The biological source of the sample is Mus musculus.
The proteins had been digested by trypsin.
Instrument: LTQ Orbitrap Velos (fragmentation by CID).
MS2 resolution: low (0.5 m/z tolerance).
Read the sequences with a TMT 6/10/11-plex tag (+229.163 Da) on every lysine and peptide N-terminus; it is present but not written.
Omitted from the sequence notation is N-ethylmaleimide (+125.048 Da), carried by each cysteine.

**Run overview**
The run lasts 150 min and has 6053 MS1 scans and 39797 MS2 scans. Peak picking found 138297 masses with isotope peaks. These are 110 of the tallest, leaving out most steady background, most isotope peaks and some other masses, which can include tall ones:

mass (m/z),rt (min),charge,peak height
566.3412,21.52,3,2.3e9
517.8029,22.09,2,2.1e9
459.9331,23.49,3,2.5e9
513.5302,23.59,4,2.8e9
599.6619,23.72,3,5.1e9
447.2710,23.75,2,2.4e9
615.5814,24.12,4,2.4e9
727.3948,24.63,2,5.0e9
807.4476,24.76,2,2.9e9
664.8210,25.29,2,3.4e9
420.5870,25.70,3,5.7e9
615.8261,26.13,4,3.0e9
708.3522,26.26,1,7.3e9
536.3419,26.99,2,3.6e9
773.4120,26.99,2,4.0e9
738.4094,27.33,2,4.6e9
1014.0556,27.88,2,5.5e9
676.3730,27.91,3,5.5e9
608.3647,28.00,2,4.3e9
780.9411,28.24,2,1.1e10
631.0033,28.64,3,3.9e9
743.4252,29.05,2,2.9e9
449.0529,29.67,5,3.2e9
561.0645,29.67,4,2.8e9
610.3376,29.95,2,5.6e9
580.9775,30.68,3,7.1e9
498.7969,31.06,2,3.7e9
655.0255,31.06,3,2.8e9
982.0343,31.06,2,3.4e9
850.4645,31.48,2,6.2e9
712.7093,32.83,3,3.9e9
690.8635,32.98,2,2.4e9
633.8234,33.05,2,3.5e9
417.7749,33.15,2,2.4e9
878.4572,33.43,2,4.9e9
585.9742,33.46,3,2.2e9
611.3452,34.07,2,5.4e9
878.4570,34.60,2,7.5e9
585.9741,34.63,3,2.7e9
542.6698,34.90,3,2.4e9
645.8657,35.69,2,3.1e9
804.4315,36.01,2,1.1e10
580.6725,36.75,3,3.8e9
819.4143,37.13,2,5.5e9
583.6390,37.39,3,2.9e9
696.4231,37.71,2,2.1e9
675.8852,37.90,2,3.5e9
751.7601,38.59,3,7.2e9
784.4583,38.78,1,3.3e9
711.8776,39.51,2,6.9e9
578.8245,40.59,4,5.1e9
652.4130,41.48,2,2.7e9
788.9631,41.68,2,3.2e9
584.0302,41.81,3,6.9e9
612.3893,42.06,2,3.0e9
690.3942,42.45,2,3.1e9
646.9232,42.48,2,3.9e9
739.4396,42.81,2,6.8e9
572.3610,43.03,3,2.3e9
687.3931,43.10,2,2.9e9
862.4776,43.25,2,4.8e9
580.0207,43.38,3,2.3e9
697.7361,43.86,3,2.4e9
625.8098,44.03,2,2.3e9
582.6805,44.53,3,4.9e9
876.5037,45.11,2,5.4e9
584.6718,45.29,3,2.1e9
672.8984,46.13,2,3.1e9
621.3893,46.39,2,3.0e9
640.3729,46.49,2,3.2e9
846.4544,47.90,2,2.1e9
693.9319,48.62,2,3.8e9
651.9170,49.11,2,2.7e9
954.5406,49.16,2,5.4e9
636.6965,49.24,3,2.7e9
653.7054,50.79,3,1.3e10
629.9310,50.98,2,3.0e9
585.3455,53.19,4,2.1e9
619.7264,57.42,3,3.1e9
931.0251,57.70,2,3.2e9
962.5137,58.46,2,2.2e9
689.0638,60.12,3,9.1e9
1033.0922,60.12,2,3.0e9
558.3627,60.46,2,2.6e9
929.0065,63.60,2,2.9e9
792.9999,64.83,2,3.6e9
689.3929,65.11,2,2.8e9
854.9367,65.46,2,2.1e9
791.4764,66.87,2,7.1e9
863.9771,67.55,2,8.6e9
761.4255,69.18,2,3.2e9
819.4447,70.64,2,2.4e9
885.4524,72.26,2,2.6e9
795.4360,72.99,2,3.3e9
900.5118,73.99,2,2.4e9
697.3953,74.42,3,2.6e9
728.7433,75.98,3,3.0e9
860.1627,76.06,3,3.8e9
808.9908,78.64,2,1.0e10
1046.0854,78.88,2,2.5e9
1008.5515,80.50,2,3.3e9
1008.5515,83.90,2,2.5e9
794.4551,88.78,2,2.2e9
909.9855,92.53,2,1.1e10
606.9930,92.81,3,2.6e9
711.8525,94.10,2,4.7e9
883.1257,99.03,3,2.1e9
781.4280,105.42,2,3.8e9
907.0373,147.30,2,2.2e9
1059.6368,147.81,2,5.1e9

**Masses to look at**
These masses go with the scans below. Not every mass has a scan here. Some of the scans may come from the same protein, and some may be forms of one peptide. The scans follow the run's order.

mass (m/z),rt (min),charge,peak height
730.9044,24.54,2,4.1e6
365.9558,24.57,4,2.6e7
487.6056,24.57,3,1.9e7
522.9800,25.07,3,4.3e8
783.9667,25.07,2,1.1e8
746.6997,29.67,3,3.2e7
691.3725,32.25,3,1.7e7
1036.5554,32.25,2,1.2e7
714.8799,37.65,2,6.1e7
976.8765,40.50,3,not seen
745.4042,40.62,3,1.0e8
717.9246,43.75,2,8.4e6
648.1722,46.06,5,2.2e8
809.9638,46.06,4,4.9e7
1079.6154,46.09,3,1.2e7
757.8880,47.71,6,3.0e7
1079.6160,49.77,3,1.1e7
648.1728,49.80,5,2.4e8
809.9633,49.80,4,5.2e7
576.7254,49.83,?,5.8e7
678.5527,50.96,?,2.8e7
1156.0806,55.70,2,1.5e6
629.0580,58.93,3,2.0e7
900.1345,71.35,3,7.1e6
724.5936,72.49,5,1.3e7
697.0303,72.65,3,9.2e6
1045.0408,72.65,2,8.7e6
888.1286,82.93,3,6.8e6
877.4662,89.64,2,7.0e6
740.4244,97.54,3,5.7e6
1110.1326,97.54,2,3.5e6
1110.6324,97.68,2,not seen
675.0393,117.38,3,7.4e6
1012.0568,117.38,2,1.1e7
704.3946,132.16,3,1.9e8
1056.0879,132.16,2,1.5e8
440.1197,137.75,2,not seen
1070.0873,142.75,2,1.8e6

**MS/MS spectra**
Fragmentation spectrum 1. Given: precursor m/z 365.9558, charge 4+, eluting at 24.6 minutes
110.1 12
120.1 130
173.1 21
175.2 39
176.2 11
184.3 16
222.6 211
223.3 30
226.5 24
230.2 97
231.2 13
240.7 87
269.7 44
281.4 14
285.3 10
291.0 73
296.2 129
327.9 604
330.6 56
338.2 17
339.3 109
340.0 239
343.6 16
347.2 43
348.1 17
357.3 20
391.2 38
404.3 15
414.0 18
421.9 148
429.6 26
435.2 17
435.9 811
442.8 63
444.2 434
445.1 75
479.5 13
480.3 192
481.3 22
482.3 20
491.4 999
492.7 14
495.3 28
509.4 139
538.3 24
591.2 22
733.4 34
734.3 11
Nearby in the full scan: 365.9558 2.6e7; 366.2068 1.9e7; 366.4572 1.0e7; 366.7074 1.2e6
Proposed peptide: HLPGVHFPGDR
P(correct): 99%
From: Protein O-mannosyl-transferase TMEM260 (Tmem260, Q8BMD6)
Marked peaks: 175.2 [y1 +R], 347.2 [y3 +GD], 444.2 [y4 +P], 222.6 [y4++], 591.2 [y5 +F], 296.2 [y5++], 442.8 [y8++ +GVH], 491.4 [y9++ +P], 327.9 [y9+++], 480.3 [b2 +HL], 240.7 [b2++], 733.4 [b5 +PGV], 435.9 [b6++ +H], 509.4 [b7++ +F], 340.0 [b7+++], 339.3 [a1], 120.1 [Imm-F], 445.1 [y4 iso1], 481.3 [b2 iso1], 734.3 [b5 iso1]

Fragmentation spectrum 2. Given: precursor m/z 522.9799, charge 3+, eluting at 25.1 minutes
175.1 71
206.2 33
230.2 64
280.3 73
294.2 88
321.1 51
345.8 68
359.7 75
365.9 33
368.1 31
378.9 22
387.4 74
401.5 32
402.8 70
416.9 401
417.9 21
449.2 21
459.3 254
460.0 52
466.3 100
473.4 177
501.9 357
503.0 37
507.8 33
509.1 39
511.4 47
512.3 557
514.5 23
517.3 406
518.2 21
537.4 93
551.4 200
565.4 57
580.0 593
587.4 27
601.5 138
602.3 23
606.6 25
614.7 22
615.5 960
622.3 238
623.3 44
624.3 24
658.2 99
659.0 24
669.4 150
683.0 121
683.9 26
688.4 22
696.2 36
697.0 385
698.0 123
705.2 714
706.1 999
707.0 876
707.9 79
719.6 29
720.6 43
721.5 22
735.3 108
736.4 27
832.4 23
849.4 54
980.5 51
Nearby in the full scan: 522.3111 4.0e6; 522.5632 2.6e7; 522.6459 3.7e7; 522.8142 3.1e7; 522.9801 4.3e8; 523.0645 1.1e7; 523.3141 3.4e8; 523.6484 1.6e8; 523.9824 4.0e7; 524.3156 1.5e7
Proposed peptide: KMNLGVGAYR
P(correct): 99%
From: Aspartate aminotransferase, mitochondrial (Got2, P05202)
Marked peaks: 175.1 [y1 +R], 466.3 [y4 +GAY], 565.4 [y5 +V], 622.3 [y6 +G], 735.3 [y7 +L], 849.4 [y8 +N], 980.5 [y9 +M], 587.4 [b1 +K], 294.2 [b1++], 416.9 [b3++ +MN], 473.4 [b4++ +L], 501.9 [b5++ +G], 551.4 [b6++ +V], 580.0 [b7++ +G], 615.5 [b8++ +A], 697.0 [b9++ +Y], 321.1 [y2-NH3], 449.2 [y4-NH3], 517.3 [parent-H2O+++], 623.3 [y6 iso1], 736.4 [y7 iso1]

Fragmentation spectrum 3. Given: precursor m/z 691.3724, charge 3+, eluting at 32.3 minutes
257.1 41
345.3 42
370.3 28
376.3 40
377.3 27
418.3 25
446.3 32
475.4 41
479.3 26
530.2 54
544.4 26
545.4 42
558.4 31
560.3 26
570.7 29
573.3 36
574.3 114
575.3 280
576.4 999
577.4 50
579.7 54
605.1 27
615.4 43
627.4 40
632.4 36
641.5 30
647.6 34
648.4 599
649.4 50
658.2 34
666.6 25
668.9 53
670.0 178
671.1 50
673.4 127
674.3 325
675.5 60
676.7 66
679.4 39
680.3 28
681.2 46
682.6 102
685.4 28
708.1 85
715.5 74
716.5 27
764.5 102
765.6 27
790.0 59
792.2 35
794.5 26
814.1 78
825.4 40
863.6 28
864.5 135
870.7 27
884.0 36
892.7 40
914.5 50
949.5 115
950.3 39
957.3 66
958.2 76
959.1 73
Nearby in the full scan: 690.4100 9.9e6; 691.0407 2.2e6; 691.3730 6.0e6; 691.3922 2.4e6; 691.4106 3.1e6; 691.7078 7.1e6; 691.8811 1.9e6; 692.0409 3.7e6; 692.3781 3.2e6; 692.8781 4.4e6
Proposed peptide: NAESDQQGVAQGIVTGIR
P(correct): 90%
From: Hippocampus abundant transcript-like protein 1 (Mfsd14b, Q8CIA9)
Marked peaks: 345.3 [y3 +GIR], 446.3 [y4 +T], 545.4 [y5 +V], 715.5 [y7 +GI], 914.5 [y9 +AQ], 544.4 [b3 +NAE], 708.1 [b12++], 764.5 [b13++ +I], 864.5 [b15++ +VT], 949.5 [b17++ +GI], 716.5 [y7 iso1]

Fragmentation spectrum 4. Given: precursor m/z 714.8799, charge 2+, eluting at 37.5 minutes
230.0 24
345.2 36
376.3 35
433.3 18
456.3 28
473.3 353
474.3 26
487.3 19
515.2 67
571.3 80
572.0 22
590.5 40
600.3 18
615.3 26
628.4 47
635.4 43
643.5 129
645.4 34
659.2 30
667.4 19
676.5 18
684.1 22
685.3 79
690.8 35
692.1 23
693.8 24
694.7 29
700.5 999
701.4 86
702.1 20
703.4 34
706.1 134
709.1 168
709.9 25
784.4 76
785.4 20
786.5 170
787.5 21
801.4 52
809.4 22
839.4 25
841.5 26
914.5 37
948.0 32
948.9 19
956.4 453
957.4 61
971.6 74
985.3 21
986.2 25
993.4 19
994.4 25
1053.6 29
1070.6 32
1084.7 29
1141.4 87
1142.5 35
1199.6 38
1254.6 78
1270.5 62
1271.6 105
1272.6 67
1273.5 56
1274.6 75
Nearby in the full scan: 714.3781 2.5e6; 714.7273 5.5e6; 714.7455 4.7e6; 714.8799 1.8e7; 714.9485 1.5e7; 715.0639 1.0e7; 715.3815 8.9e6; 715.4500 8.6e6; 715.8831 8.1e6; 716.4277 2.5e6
Proposed peptide: GCLGVGDNALR
P(correct): 99%
From: F-box/LRR-repeat protein 20 (Fbxl20, Q9CZV8)
Marked peaks: 473.3 [y4], 645.4 [y6 +GD], 801.4 [y8 +GV], 914.5 [y9 +L], 515.2 [b2 +GC], 628.4 [b3 +L], 685.3 [b4 +G], 841.5 [b6 +VG], 956.4 [b7 +D], 1070.6 [b8 +N], 1141.4 [b9 +A], 1254.6 [b10 +L], 456.3 [y4-NH3], 571.3 [y5-NH3], 667.4 [b4-H2O], 600.3 [a3], 706.1 [parent-H2O++], 474.3 [y4 iso1], 957.4 [b7 iso1]

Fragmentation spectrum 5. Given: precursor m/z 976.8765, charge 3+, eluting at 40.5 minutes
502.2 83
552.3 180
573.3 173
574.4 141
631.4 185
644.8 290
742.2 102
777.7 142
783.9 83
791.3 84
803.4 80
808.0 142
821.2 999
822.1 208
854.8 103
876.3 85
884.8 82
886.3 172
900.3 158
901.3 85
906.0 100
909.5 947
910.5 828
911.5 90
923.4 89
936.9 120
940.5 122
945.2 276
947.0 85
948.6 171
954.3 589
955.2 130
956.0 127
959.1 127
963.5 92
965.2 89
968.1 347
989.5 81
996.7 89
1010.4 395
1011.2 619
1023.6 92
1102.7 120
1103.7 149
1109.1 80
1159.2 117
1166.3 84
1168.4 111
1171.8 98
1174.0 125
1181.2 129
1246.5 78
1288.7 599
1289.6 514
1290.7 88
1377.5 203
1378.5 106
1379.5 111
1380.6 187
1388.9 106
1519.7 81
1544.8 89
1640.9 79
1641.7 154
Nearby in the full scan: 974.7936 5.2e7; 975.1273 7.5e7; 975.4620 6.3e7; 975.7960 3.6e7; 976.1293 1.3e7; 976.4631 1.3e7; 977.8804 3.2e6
Proposed peptide: KISSEVWPPAESHLPPESQPVR
P(correct): 99%
From: Hematopoietic lineage cell-specific protein (Hcls1, P49710)
Marked peaks: 909.5 [y8], 1246.5 [y11 +SHL], 1640.9 [y15], 821.2 [y15++], 963.5 [y17++ +VW], 1171.8 [y21++], 502.2 [b5++], 1102.7 [b6 +V], 1288.7 [b7 +W], 644.8 [b7++], 742.2 [b9++ +PP], 777.7 [b10++ +A], 954.3 [b13++ +ESH], 1010.4 [b14++ +L], 945.2 [b13-H2O++], 1289.6 [b7 iso1]

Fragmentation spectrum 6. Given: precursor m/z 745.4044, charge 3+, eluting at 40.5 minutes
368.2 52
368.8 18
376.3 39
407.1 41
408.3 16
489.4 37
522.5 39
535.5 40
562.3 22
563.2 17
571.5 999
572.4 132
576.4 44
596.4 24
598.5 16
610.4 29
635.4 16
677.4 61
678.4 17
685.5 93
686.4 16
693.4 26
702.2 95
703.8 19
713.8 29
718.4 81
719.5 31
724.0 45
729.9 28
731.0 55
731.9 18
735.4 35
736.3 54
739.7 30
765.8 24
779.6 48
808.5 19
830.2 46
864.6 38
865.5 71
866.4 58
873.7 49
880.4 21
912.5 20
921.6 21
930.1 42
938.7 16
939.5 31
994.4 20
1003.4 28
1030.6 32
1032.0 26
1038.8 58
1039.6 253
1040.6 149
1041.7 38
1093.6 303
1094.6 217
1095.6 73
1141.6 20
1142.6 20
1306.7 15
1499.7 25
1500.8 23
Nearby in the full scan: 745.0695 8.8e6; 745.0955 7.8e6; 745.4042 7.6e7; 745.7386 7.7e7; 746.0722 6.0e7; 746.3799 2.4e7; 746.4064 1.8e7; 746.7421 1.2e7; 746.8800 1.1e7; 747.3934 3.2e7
Proposed peptide: none found

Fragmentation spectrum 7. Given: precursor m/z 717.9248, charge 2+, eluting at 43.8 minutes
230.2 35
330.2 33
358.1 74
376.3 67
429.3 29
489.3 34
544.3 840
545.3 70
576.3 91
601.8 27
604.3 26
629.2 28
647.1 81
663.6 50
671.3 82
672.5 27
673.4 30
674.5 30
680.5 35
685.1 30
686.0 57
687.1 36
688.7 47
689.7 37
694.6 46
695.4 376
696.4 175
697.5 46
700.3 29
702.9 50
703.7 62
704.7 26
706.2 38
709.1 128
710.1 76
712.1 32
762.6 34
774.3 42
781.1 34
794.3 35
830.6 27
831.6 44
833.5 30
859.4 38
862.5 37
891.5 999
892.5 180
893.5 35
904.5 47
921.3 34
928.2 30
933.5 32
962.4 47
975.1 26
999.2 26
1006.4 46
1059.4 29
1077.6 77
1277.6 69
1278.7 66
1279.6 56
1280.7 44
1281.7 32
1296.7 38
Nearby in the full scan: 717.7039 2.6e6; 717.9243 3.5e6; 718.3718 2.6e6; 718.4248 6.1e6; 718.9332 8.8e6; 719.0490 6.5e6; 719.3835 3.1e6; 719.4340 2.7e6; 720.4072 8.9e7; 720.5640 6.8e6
Proposed peptide: QADPFASLK
P(correct): 99%
From: Hippocampus abundant transcript-like protein 1 (Mfsd14b, Q8CIA9) (or a close relative)
Marked peaks: 376.3 [y1 +K], 489.3 [y2 +L], 576.3 [y3 +S], 891.5 [y6 +PFA], 1077.6 [y8 +AD], 429.3 [b2 +QA], 544.3 [b3 +D], 859.4 [b6 +PFA], 330.2 [a1], 709.1 [parent-H2O++], 545.3 [b3 iso1], 892.5 [y6 iso1]

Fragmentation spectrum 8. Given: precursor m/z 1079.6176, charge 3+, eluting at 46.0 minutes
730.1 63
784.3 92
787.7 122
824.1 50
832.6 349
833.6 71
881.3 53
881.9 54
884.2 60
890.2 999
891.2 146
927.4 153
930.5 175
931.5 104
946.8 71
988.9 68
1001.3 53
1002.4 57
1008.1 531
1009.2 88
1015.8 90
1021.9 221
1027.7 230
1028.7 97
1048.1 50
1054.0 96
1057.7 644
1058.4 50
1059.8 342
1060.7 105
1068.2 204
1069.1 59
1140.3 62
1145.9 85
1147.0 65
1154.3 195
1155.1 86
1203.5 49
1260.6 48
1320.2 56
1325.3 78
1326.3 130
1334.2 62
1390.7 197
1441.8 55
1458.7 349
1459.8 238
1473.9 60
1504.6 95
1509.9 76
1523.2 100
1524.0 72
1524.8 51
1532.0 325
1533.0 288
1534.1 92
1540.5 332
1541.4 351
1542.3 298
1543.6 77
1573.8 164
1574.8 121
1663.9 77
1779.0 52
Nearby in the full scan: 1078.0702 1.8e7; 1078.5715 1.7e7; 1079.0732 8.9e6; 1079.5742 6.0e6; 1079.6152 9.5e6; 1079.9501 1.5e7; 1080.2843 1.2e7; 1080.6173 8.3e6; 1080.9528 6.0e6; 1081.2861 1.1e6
Proposed peptide: KMNLGVGAYRDDNGKPYVLPSVR
P(correct): 99%
From: Aspartate aminotransferase, mitochondrial (Got2, P05202)
Marked peaks: 930.5 [y8], 1458.7 [y11 +NGK], 730.1 [y11++], 1573.8 [y12 +D], 787.7 [y12++], 1002.4 [b5], 1663.9 [b11], 1779.0 [b12 +D], 890.2 [b12++], 1154.3 [b15++ +NGK], 1390.7 [b19++], 1532.0 [b22++ +PSV], 1021.9 [b22+++], 1441.8 [y11-NH3], 832.6 [b11++ or b3], 927.4 [b19+++ or b4-H2O], 1523.2 [b22-NH3++ or b22-H2O++], 931.5 [y8 iso1], 1459.8 [y11 iso1], 1574.8 [y12 iso1]

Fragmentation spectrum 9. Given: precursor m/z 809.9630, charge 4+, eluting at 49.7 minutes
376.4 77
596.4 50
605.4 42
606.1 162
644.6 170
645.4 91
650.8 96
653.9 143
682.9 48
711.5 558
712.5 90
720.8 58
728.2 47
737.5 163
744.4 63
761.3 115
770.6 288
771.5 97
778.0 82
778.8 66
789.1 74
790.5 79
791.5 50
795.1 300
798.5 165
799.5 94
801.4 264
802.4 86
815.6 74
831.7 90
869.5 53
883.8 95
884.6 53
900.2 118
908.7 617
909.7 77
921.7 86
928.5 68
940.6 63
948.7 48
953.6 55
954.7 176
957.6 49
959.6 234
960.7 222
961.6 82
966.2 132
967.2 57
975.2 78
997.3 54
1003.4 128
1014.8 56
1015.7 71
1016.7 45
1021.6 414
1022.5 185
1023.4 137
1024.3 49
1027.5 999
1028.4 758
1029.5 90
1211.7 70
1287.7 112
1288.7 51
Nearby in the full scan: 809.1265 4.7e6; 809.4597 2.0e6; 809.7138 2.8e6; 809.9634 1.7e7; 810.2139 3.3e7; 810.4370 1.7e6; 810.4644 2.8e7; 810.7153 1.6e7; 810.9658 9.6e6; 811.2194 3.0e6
Proposed peptide: MNLGVGAYRDDNGKPYVLPSVRK
P(correct): 99%
From: Aspartate aminotransferase, mitochondrial (Got2, P05202)
Marked peaks: 376.4 [y1 +K], 815.6 [y5], 928.5 [y6 +L], 1027.5 [y7 +V], 1287.7 [y9 +PY], 908.7 [y12++ +NGK], 606.1 [y12+++], 966.2 [y13++ +D], 883.8 [y20+++], 921.7 [y21+++ +L], 959.6 [y22+++ +N], 744.4 [b5], 801.4 [b6 +G], 653.9 [b10++], 711.5 [b11++ +D], 650.8 [b14+++ +NGK], 737.5 [b16+++ +PY], 770.6 [b17+++ +V], 1211.7 [b18++ +L], 954.7 [b22+++], 798.5 [y5-NH3], 644.6 [y9++ or y13+++], 799.5 [y5-NH3 iso1], 802.4 [b6 iso1], 1028.4 [y7 iso1], 1288.7 [y9 iso1]

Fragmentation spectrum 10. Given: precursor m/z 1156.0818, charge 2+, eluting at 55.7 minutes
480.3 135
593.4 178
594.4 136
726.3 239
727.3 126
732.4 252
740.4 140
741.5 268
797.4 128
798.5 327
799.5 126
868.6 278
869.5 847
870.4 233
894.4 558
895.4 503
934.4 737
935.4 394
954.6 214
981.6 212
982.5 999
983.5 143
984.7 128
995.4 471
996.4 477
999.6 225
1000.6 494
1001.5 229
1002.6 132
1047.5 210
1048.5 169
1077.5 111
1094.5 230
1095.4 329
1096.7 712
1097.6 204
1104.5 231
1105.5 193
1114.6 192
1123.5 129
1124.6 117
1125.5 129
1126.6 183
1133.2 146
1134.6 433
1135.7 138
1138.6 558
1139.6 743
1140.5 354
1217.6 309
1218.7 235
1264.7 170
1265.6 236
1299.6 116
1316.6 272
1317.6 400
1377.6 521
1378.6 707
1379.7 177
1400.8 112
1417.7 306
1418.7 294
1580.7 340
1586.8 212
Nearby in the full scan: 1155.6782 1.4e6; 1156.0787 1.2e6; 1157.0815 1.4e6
Proposed peptide: SANTESDLGIVTPAPECPR
P(correct): 99%
From: Ubiquitin carboxyl-terminal hydrolase 16 (Usp16, Q99LG0)
Marked peaks: 726.3 [y5], 797.4 [y6 +A], 894.4 [y7 +P], 995.4 [y8 +T], 1094.5 [y9 +V], 1264.7 [y11 +GI], 1377.6 [y12 +L], 732.4 [b5], 934.4 [b7 +SD], 1047.5 [b8 +L], 1104.5 [b9 +G], 1217.6 [b10 +I], 1316.6 [b11 +V], 1417.7 [b12 +T], 1077.5 [y9-NH3], 1299.6 [b11-NH3], 727.3 [y5 iso1], 935.4 [b7 iso1], 1048.5 [b8 iso1], 1105.5 [b9 iso1], 1218.7 [b10 iso1], 1418.7 [b12 iso1]

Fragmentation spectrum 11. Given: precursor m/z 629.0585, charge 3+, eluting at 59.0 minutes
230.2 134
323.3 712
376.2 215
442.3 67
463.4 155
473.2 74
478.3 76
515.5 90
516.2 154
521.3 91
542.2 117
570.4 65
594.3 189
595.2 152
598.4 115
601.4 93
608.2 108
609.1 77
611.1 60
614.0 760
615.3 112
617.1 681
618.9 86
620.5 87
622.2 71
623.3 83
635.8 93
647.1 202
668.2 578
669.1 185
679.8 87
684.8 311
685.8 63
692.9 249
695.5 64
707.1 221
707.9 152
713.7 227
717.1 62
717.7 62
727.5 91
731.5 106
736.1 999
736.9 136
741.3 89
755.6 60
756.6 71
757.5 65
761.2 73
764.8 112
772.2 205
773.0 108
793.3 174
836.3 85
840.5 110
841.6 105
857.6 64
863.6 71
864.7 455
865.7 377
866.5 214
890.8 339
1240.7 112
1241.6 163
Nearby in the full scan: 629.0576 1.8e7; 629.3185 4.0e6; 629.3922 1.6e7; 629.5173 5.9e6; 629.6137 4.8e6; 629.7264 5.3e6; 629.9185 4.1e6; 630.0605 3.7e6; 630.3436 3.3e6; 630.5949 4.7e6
Proposed peptide: IAAT(fo)ILTSPDLRK
P(correct): 75%
Alternative assignments: something else, 25%
From: Aspartate aminotransferase, mitochondrial (Got2, P05202), if the peptide is right
Marked peaks: 376.2 [y1 +K], 323.3 [y3++ +LR], 857.6 [y5 +PD], 473.2 [y6++ +S], 736.1 [y11++], 772.2 [y12++ +A], 727.5 [b5], 840.5 [b6 +L], 1240.7 [b10], 755.6 [b12++ +LR], 668.2 [b11-H2O++], 623.3 [parent-H2O+++]

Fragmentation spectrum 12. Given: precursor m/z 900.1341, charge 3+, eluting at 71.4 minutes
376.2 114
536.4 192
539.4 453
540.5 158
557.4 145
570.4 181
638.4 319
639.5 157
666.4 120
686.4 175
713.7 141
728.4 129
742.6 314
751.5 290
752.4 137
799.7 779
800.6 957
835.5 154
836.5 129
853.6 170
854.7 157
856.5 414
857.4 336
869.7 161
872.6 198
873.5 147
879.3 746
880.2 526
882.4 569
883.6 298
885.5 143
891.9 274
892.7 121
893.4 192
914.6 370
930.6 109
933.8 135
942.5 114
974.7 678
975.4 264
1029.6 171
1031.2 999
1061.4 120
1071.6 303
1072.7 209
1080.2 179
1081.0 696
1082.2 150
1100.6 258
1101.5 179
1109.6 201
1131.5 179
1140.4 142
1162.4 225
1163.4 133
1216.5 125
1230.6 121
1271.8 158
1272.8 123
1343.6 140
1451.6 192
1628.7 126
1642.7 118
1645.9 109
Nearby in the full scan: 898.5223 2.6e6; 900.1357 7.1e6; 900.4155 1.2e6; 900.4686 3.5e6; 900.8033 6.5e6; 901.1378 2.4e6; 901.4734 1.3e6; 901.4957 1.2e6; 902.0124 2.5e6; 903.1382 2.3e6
Proposed peptide: GREGAEIEPWEDADYLVYK
P(correct): 99%
From: USP6 N-terminal-like protein (Usp6nl, Q80XC3)
Marked peaks: 376.2 [y1 +K], 539.4 [y2 +Y], 638.4 [y3 +V], 751.5 [y4 +L], 914.6 [y5 +Y], 1029.6 [y6 +D], 1100.6 [y7 +A], 879.3 [y12++], 942.5 [b7], 1071.6 [b8 +E], 536.4 [b8++], 742.6 [b11++ +PWE], 799.7 [b12++ +D], 835.5 [b13++ +A], 974.7 [b15++ +DY], 1031.2 [b16++ +L], 1162.4 [b18++ +VY], 540.5 [y2 iso1], 639.5 [y3 iso1], 752.4 [y4 iso1], 1072.7 [b8 iso1], 1101.5 [y7 iso1]

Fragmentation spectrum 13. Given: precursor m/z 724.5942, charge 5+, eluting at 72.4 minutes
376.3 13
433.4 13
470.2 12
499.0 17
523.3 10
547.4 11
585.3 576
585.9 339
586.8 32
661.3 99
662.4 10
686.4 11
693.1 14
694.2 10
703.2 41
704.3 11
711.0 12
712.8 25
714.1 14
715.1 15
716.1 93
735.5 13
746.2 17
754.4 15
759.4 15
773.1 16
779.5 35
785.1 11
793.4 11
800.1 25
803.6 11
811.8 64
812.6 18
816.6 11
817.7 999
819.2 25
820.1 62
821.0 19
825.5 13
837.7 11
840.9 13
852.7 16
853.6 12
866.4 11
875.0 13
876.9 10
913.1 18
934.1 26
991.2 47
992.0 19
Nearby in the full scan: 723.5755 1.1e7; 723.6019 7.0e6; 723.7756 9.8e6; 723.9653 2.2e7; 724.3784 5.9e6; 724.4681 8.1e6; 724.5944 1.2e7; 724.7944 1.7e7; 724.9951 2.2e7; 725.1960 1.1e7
Proposed peptide: IPEQSVLLLHACAHNPTGVDPRPEQWK
P(correct): 99%
From: Aspartate aminotransferase, mitochondrial (Got2, P05202)
Marked peaks: 820.1 [y12++], 800.1 [y18+++], 716.1 [b11++], 934.1 [b14++ +CAH], 991.2 [b15++ +N], 661.3 [b15+++], 817.7 [b20+++], 585.3 [y13+++ or y7++]

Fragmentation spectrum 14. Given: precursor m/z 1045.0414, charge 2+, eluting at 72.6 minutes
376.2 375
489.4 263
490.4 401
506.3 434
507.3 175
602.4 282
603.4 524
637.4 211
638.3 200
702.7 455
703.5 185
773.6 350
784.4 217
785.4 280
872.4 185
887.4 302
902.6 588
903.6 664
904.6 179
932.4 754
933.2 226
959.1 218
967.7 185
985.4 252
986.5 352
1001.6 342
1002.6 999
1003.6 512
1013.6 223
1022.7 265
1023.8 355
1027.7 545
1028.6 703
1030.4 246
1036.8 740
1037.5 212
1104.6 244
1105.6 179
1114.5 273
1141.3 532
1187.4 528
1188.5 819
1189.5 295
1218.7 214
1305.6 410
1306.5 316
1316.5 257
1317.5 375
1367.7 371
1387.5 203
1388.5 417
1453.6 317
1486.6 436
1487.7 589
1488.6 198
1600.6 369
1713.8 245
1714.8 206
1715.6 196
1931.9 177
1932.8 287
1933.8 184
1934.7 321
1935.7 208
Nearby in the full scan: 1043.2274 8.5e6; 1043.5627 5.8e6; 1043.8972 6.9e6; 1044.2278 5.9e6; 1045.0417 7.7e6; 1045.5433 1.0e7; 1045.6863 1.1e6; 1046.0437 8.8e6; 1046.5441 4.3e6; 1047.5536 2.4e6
Proposed peptide: FEMFSNSDEAVINK
P(correct): 99%
From: F-box/LRR-repeat protein 20 (Fbxl20, Q9CZV8)
Marked peaks: 376.2 [y1 +K], 490.4 [y2 +N], 603.4 [y3 +I], 702.7 [y4 +V], 773.6 [y5 +A], 902.6 [y6 +E], 1104.6 [y8 +SD], 1218.7 [y9 +N], 1305.6 [y10 +S], 506.3 [b2 +FE], 637.4 [b3 +M], 784.4 [b4 +F], 985.4 [b6 +SN], 1187.4 [b8 +SD], 1316.5 [b9 +E], 1387.5 [b10 +A], 1486.6 [b11 +V], 1713.8 [b13 +IN], 967.7 [b6-H2O], 507.3 [b2 iso1], 1105.6 [y8 iso1], 1306.5 [y10 iso1], 1714.8 [b13 iso1]

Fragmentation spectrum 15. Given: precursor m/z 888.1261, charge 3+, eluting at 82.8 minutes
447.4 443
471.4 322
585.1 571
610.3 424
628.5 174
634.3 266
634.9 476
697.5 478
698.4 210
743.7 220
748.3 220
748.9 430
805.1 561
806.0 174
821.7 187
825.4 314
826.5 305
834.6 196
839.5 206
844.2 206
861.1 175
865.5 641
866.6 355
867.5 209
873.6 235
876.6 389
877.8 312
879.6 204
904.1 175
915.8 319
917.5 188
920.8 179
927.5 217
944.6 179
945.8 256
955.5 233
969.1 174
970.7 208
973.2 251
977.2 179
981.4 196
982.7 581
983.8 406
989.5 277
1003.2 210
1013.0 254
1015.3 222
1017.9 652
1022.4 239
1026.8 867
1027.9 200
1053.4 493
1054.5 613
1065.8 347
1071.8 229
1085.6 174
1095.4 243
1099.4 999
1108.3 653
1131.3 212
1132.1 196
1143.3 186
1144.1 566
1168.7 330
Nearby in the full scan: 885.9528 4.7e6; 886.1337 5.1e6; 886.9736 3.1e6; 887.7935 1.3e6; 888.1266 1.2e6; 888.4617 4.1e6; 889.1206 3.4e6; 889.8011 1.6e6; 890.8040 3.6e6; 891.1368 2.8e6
Proposed peptide: HFIEQGINVCLCQSYAK picked at isotope +1
P(correct): 50%
Alternative assignments: HFIEQ(deam)GINVCLCQSYAK, 20%; HFIEQGIN(deam)VCLCQSYAK, 15%; something else, 15%
From: Aspartate aminotransferase, mitochondrial (Got2, P05202)
Marked peaks for the first candidate: 447.4 [y2 +AK], 610.3 [y3 +Y], 697.5 [y4 +S], 825.4 [y5 +Q], 1053.4 [y6 +C], 861.1 [y11++], 1017.9 [y14++ +EQG], 471.4 [b6++], 1054.5 [b7 +I], 585.1 [b8++ +N], 634.3 [b9++ +V], 748.3 [b10++ +C], 805.1 [b11++ +L], 1026.8 [b14++ +CQS], 1108.3 [b15++ +Y], 944.6 [y13-H2O++], 698.4 [y4 iso1]

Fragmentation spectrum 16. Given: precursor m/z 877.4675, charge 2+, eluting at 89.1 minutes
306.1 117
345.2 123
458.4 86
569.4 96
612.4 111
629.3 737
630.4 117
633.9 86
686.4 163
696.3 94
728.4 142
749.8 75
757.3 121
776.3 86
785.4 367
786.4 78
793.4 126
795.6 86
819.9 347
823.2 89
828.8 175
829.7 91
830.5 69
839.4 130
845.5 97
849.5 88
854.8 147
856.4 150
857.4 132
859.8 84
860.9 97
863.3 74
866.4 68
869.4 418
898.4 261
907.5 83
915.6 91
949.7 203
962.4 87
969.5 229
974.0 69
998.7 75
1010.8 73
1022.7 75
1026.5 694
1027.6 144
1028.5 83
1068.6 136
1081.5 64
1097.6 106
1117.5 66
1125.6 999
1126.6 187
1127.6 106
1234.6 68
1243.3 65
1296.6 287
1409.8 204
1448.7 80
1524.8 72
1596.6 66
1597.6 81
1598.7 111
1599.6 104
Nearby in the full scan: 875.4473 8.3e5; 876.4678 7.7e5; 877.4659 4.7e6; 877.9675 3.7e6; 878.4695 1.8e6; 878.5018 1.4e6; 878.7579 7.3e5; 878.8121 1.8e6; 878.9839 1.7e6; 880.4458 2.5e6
Proposed peptide: DICVIQVPPEMR
P(correct): 99%
From: Mitochondrial assembly of ribosomal large subunit protein 1 (Malsu1, Q9CWV0)
Marked peaks: 306.1 [y2 +MR], 629.3 [y5 +PPE], 728.4 [y6 +V], 856.4 [y7 +Q], 969.5 [y8 +I], 1068.6 [y9 +V], 1296.6 [y10 +C], 1409.8 [y11 +I], 345.2 [b1 +D], 458.4 [b2 +I], 686.4 [b3 +C], 785.4 [b4 +V], 898.4 [b5 +I], 1026.5 [b6 +Q], 1125.6 [b7 +V], 1448.7 [b10 +PPE], 612.4 [y5-NH3], 839.4 [y7-NH3], 757.3 [a4], 1097.6 [a7], 869.4 [parent-NH3++], 630.4 [y5 iso1], 786.4 [b4 iso1], 1027.6 [b6 iso1], 1126.6 [b7 iso1]

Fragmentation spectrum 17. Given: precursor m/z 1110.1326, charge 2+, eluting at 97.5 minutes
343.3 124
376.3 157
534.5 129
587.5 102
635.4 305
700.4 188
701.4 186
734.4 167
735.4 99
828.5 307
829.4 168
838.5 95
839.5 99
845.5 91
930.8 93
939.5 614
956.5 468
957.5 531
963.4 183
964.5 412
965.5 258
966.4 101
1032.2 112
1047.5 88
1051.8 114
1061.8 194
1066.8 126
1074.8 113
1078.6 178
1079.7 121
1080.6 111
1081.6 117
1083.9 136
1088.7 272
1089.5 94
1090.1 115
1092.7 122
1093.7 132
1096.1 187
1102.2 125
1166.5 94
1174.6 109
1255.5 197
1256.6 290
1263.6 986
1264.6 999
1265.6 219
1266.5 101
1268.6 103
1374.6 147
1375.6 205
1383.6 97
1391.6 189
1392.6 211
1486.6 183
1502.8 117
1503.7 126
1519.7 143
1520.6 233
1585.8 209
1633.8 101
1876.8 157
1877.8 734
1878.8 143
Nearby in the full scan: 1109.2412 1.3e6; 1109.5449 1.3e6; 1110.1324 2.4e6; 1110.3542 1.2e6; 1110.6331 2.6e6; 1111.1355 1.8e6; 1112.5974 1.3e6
Proposed peptide: LPFLQQPSDMVVTSAK
P(correct): 99%
From: Perilipin-5 (Plin5, Q8BVZ1)
Marked peaks: 376.3 [y1 +K], 635.4 [y4 +TSA], 734.4 [y5 +V], 964.5 [y7 +MV], 1166.5 [y9 +SD], 1263.6 [y10 +P], 1391.6 [y11 +Q], 1519.7 [y12 +Q], 1876.8 [y15 +PFL], 343.3 [b1 +L], 700.4 [b4 +PFL], 828.5 [b5 +Q], 956.5 [b6 +Q], 1255.5 [b9 +PSD], 1374.6 [y11-NH3], 939.5 [b6-NH3], 735.4 [y5 iso1], 829.4 [b5 iso1], 965.5 [y7 iso1]

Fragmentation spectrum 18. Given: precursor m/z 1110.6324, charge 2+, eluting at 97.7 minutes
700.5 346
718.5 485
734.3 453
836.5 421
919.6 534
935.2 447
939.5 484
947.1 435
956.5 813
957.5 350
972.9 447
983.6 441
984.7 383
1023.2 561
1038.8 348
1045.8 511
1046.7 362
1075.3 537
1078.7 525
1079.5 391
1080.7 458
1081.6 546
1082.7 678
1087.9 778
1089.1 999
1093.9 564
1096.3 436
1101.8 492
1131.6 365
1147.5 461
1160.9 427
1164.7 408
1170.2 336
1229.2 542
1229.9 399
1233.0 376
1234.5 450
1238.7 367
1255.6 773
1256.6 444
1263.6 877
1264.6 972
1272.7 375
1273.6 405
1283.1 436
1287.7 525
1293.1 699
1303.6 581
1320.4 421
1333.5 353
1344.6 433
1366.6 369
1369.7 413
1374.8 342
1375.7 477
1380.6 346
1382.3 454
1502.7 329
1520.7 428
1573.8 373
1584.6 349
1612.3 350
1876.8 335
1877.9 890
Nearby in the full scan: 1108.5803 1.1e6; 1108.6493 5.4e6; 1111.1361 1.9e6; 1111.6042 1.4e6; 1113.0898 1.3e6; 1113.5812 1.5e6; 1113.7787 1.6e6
Proposed peptide: LPFLQQPSDMVVTSAK picked at isotope +1
P(correct): 70%
Alternative assignments: something else, 30%
From: Perilipin-5 (Plin5, Q8BVZ1), if the peptide is right
Marked peaks: 734.3 [y5], 1079.5 [y8 +DMV], 1263.6 [y10 +PS], 1876.8 [y15], 700.5 [b4], 956.5 [b6 +QQ], 1255.6 [b9 +PSD], 1584.6 [b12 +MVV], 957.5 [b6 iso1], 1256.6 [b9 iso1]

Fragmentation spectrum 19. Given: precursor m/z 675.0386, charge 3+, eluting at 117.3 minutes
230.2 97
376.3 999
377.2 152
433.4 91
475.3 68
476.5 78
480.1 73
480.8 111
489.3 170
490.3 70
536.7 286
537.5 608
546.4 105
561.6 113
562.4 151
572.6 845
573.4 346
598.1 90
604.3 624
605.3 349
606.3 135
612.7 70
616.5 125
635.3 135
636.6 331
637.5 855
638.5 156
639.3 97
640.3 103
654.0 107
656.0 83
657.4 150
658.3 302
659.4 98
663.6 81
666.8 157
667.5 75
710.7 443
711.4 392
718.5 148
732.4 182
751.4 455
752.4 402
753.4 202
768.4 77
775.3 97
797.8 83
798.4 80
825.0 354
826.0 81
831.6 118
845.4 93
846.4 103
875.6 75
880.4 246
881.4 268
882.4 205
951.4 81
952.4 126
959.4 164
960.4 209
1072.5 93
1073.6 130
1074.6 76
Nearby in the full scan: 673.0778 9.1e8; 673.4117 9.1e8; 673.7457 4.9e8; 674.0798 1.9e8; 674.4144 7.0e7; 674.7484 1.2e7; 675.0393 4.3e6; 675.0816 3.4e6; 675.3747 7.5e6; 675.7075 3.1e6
Proposed peptide: EYLPIGGLAEFCK
P(correct): 99%
From: Aspartate aminotransferase, mitochondrial (Got2, P05202)
Marked peaks: 376.3 [y1 +K], 604.3 [y2 +C], 751.4 [y3 +F], 880.4 [y4 +E], 951.4 [y5 +A], 476.5 [y5++], 635.3 [b3 +EYL], 732.4 [b4 +P], 845.4 [b5 +I], 959.4 [b7 +GG], 480.8 [b7++], 1072.5 [b8 +L], 536.7 [b8++], 572.6 [b9++ +A], 636.6 [b10++ +E], 710.7 [b11++ +F], 377.2 [y1 iso1]

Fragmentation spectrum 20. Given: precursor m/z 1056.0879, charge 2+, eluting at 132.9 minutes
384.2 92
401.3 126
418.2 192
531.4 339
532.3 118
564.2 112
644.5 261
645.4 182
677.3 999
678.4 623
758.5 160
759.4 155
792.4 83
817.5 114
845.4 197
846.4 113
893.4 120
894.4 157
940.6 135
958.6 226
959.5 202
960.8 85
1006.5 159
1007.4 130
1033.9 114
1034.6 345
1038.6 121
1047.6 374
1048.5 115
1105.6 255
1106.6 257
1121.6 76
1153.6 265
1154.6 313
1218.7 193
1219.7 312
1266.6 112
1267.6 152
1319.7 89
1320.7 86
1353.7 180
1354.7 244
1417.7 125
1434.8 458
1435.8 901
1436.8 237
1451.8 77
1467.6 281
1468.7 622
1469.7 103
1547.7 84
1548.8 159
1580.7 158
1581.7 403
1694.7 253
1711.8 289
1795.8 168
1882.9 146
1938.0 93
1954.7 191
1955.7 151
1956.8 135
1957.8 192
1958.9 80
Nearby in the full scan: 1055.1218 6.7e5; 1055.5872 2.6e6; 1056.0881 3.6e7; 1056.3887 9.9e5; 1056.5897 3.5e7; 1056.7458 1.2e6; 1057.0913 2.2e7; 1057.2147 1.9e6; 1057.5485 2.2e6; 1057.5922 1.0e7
Proposed peptide: STLINSLFLTDLYPER
P(correct): 99%
From: Septin-2 (Septin2, P42208)
Marked peaks: 401.3 [y3 +PER], 564.2 [y4 +Y], 677.3 [y5 +L], 792.4 [y6 +D], 893.4 [y7 +T], 1006.5 [y8 +L], 1153.6 [y9 +F], 1266.6 [y10 +L], 1353.7 [y11 +S], 1467.6 [y12 +N], 1580.7 [y13 +I], 418.2 [b2 +ST], 531.4 [b3 +L], 644.5 [b4 +I], 758.5 [b5 +N], 845.4 [b6 +S], 958.6 [b7 +L], 1105.6 [b8 +F], 1218.7 [b9 +L], 1319.7 [b10 +T], 1434.8 [b11 +D], 1547.7 [b12 +L], 384.2 [y3-NH3], 940.6 [b7-H2O], 1417.7 [b11-NH3], 817.5 [a6], 532.3 [b3 iso1], 846.4 [b6 iso1], 1320.7 [b10 iso1]

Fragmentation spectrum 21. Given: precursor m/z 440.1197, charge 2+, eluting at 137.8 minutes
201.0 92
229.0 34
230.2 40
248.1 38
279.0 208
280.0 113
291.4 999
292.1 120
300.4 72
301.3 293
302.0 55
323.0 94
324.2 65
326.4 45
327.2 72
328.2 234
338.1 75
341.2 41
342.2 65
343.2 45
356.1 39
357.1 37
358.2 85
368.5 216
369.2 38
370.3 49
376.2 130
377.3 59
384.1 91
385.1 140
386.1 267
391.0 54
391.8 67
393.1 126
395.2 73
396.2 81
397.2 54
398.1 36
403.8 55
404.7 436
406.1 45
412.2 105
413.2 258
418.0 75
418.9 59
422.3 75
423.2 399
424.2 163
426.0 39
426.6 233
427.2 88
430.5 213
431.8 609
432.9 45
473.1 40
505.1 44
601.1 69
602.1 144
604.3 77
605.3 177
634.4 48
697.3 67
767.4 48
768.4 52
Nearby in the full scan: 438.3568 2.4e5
Proposed peptide: no reliable match

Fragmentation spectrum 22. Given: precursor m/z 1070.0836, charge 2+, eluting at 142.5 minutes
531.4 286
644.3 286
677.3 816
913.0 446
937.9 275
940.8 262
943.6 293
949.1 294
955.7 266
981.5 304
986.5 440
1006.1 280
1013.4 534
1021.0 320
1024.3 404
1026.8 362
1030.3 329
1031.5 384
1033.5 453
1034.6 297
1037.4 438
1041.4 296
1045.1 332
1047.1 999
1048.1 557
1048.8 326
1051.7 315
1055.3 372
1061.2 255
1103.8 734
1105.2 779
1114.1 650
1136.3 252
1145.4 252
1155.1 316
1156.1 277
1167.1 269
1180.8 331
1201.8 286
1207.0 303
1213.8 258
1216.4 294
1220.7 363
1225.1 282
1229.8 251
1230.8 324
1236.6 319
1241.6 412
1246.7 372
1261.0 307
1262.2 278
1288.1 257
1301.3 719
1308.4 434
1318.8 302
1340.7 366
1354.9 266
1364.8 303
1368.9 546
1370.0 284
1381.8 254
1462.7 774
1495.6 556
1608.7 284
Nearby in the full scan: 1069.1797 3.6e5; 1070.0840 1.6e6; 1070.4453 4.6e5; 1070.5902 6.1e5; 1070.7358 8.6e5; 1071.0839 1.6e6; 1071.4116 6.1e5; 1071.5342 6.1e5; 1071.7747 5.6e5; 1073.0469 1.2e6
Proposed peptide: STLINS(fo)LFLTDLYPER
P(correct): 35%
Alternative assignments: something else, 65%
From: Septin-2 (Septin2, P42208), if the peptide is right
Marked peaks: 677.3 [y5], 1381.8 [y11], 1495.6 [y12 +N], 1608.7 [y13 +I], 531.4 [b3 +STL], 644.3 [b4 +I], 986.5 [b7 +NS(fo)L], 1246.7 [b9 +FL], 1462.7 [b11 +TD], 1061.2 [parent-H2O++]

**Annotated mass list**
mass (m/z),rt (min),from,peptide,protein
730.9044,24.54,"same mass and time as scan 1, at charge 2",HLPGVHFPGDR,Tmem260
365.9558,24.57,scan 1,HLPGVHFPGDR,Tmem260
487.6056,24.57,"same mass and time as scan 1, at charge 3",HLPGVHFPGDR,Tmem260
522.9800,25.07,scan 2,KMNLGVGAYR,Got2
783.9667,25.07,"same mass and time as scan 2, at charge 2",KMNLGVGAYR,Got2
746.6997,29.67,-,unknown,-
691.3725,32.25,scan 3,NAESDQQGVAQGIVTGIR,Mfsd14b
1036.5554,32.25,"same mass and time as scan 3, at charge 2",NAESDQQGVAQGIVTGIR,Mfsd14b
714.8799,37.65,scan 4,GCLGVGDNALR,Fbxl20
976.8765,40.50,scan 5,KISSEVWPPAESHLPPESQPVR,Hcls1
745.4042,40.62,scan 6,unknown,-
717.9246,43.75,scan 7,QADPFASLK,Mfsd14b (or a close relative)
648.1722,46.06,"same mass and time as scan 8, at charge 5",KMNLGVGAYRDDNGKPYVLPSVR,Got2
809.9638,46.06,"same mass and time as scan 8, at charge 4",KMNLGVGAYRDDNGKPYVLPSVR,Got2
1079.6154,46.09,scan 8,KMNLGVGAYRDDNGKPYVLPSVR,Got2
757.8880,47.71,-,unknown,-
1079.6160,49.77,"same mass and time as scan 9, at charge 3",MNLGVGAYRDDNGKPYVLPSVRK,Got2
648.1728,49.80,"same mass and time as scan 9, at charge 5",MNLGVGAYRDDNGKPYVLPSVRK,Got2
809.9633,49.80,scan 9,MNLGVGAYRDDNGKPYVLPSVRK,Got2
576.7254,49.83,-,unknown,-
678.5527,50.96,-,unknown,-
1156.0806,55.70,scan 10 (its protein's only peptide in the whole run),SANTESDLGIVTPAPECPR,Usp16 (rests on one peptide)
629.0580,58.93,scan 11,IAAT(fo)ILTSPDLRK (uncertain),"Got2, if the peptide is right"
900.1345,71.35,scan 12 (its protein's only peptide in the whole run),GREGAEIEPWEDADYLVYK,Usp6nl (rests on one peptide)
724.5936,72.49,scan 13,IPEQSVLLLHACAHNPTGVDPRPEQWK,Got2
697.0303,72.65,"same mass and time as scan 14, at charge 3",FEMFSNSDEAVINK,Fbxl20
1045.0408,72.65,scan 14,FEMFSNSDEAVINK,Fbxl20
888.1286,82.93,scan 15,HFIEQGINVCLCQSYAK picked at isotope +1 (modification uncertain),Got2
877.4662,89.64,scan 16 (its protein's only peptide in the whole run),DICVIQVPPEMR,Malsu1 (rests on one peptide)
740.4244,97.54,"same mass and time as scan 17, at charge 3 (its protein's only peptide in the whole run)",LPFLQQPSDMVVTSAK,Plin5 (rests on one peptide)
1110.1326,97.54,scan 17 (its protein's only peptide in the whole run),LPFLQQPSDMVVTSAK,Plin5 (rests on one peptide)
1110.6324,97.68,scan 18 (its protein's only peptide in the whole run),LPFLQQPSDMVVTSAK picked at isotope +1 (uncertain),"Plin5, if the peptide is right (rests on one peptide)"
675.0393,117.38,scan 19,EYLPIGGLAEFCK,Got2
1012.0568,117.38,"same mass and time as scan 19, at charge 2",EYLPIGGLAEFCK,Got2
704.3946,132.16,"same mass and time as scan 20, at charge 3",STLINSLFLTDLYPER,Septin2
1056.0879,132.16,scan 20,STLINSLFLTDLYPER,Septin2
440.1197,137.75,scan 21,unknown,-
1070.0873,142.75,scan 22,STLINS(fo)LFLTDLYPER (only a guess),"Septin2, if the peptide is right"

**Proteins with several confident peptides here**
- Scans 2, 8, 9, 13, 15 and 19: 6 peptides of Aspartate aminotransferase, mitochondrial (Got2, P05202). These scans cover residues 59-82, 95-107, 201-227 and 263-279 of its 430 residues. Scan 11 may belong here too.
- Scans 3 and 7: 2 peptides of Hippocampus abundant transcript-like protein 1 (Mfsd14b, Q8CIA9). These scans cover residues 240-248 and 371-388 of its 507 residues. 1 of the peptides could also come from a close relative.
- Scans 4 and 14: 2 peptides of F-box/LRR-repeat protein 20 (Fbxl20, Q9CZV8). These scans cover residues 13-26 and 100-110 of its 436 residues.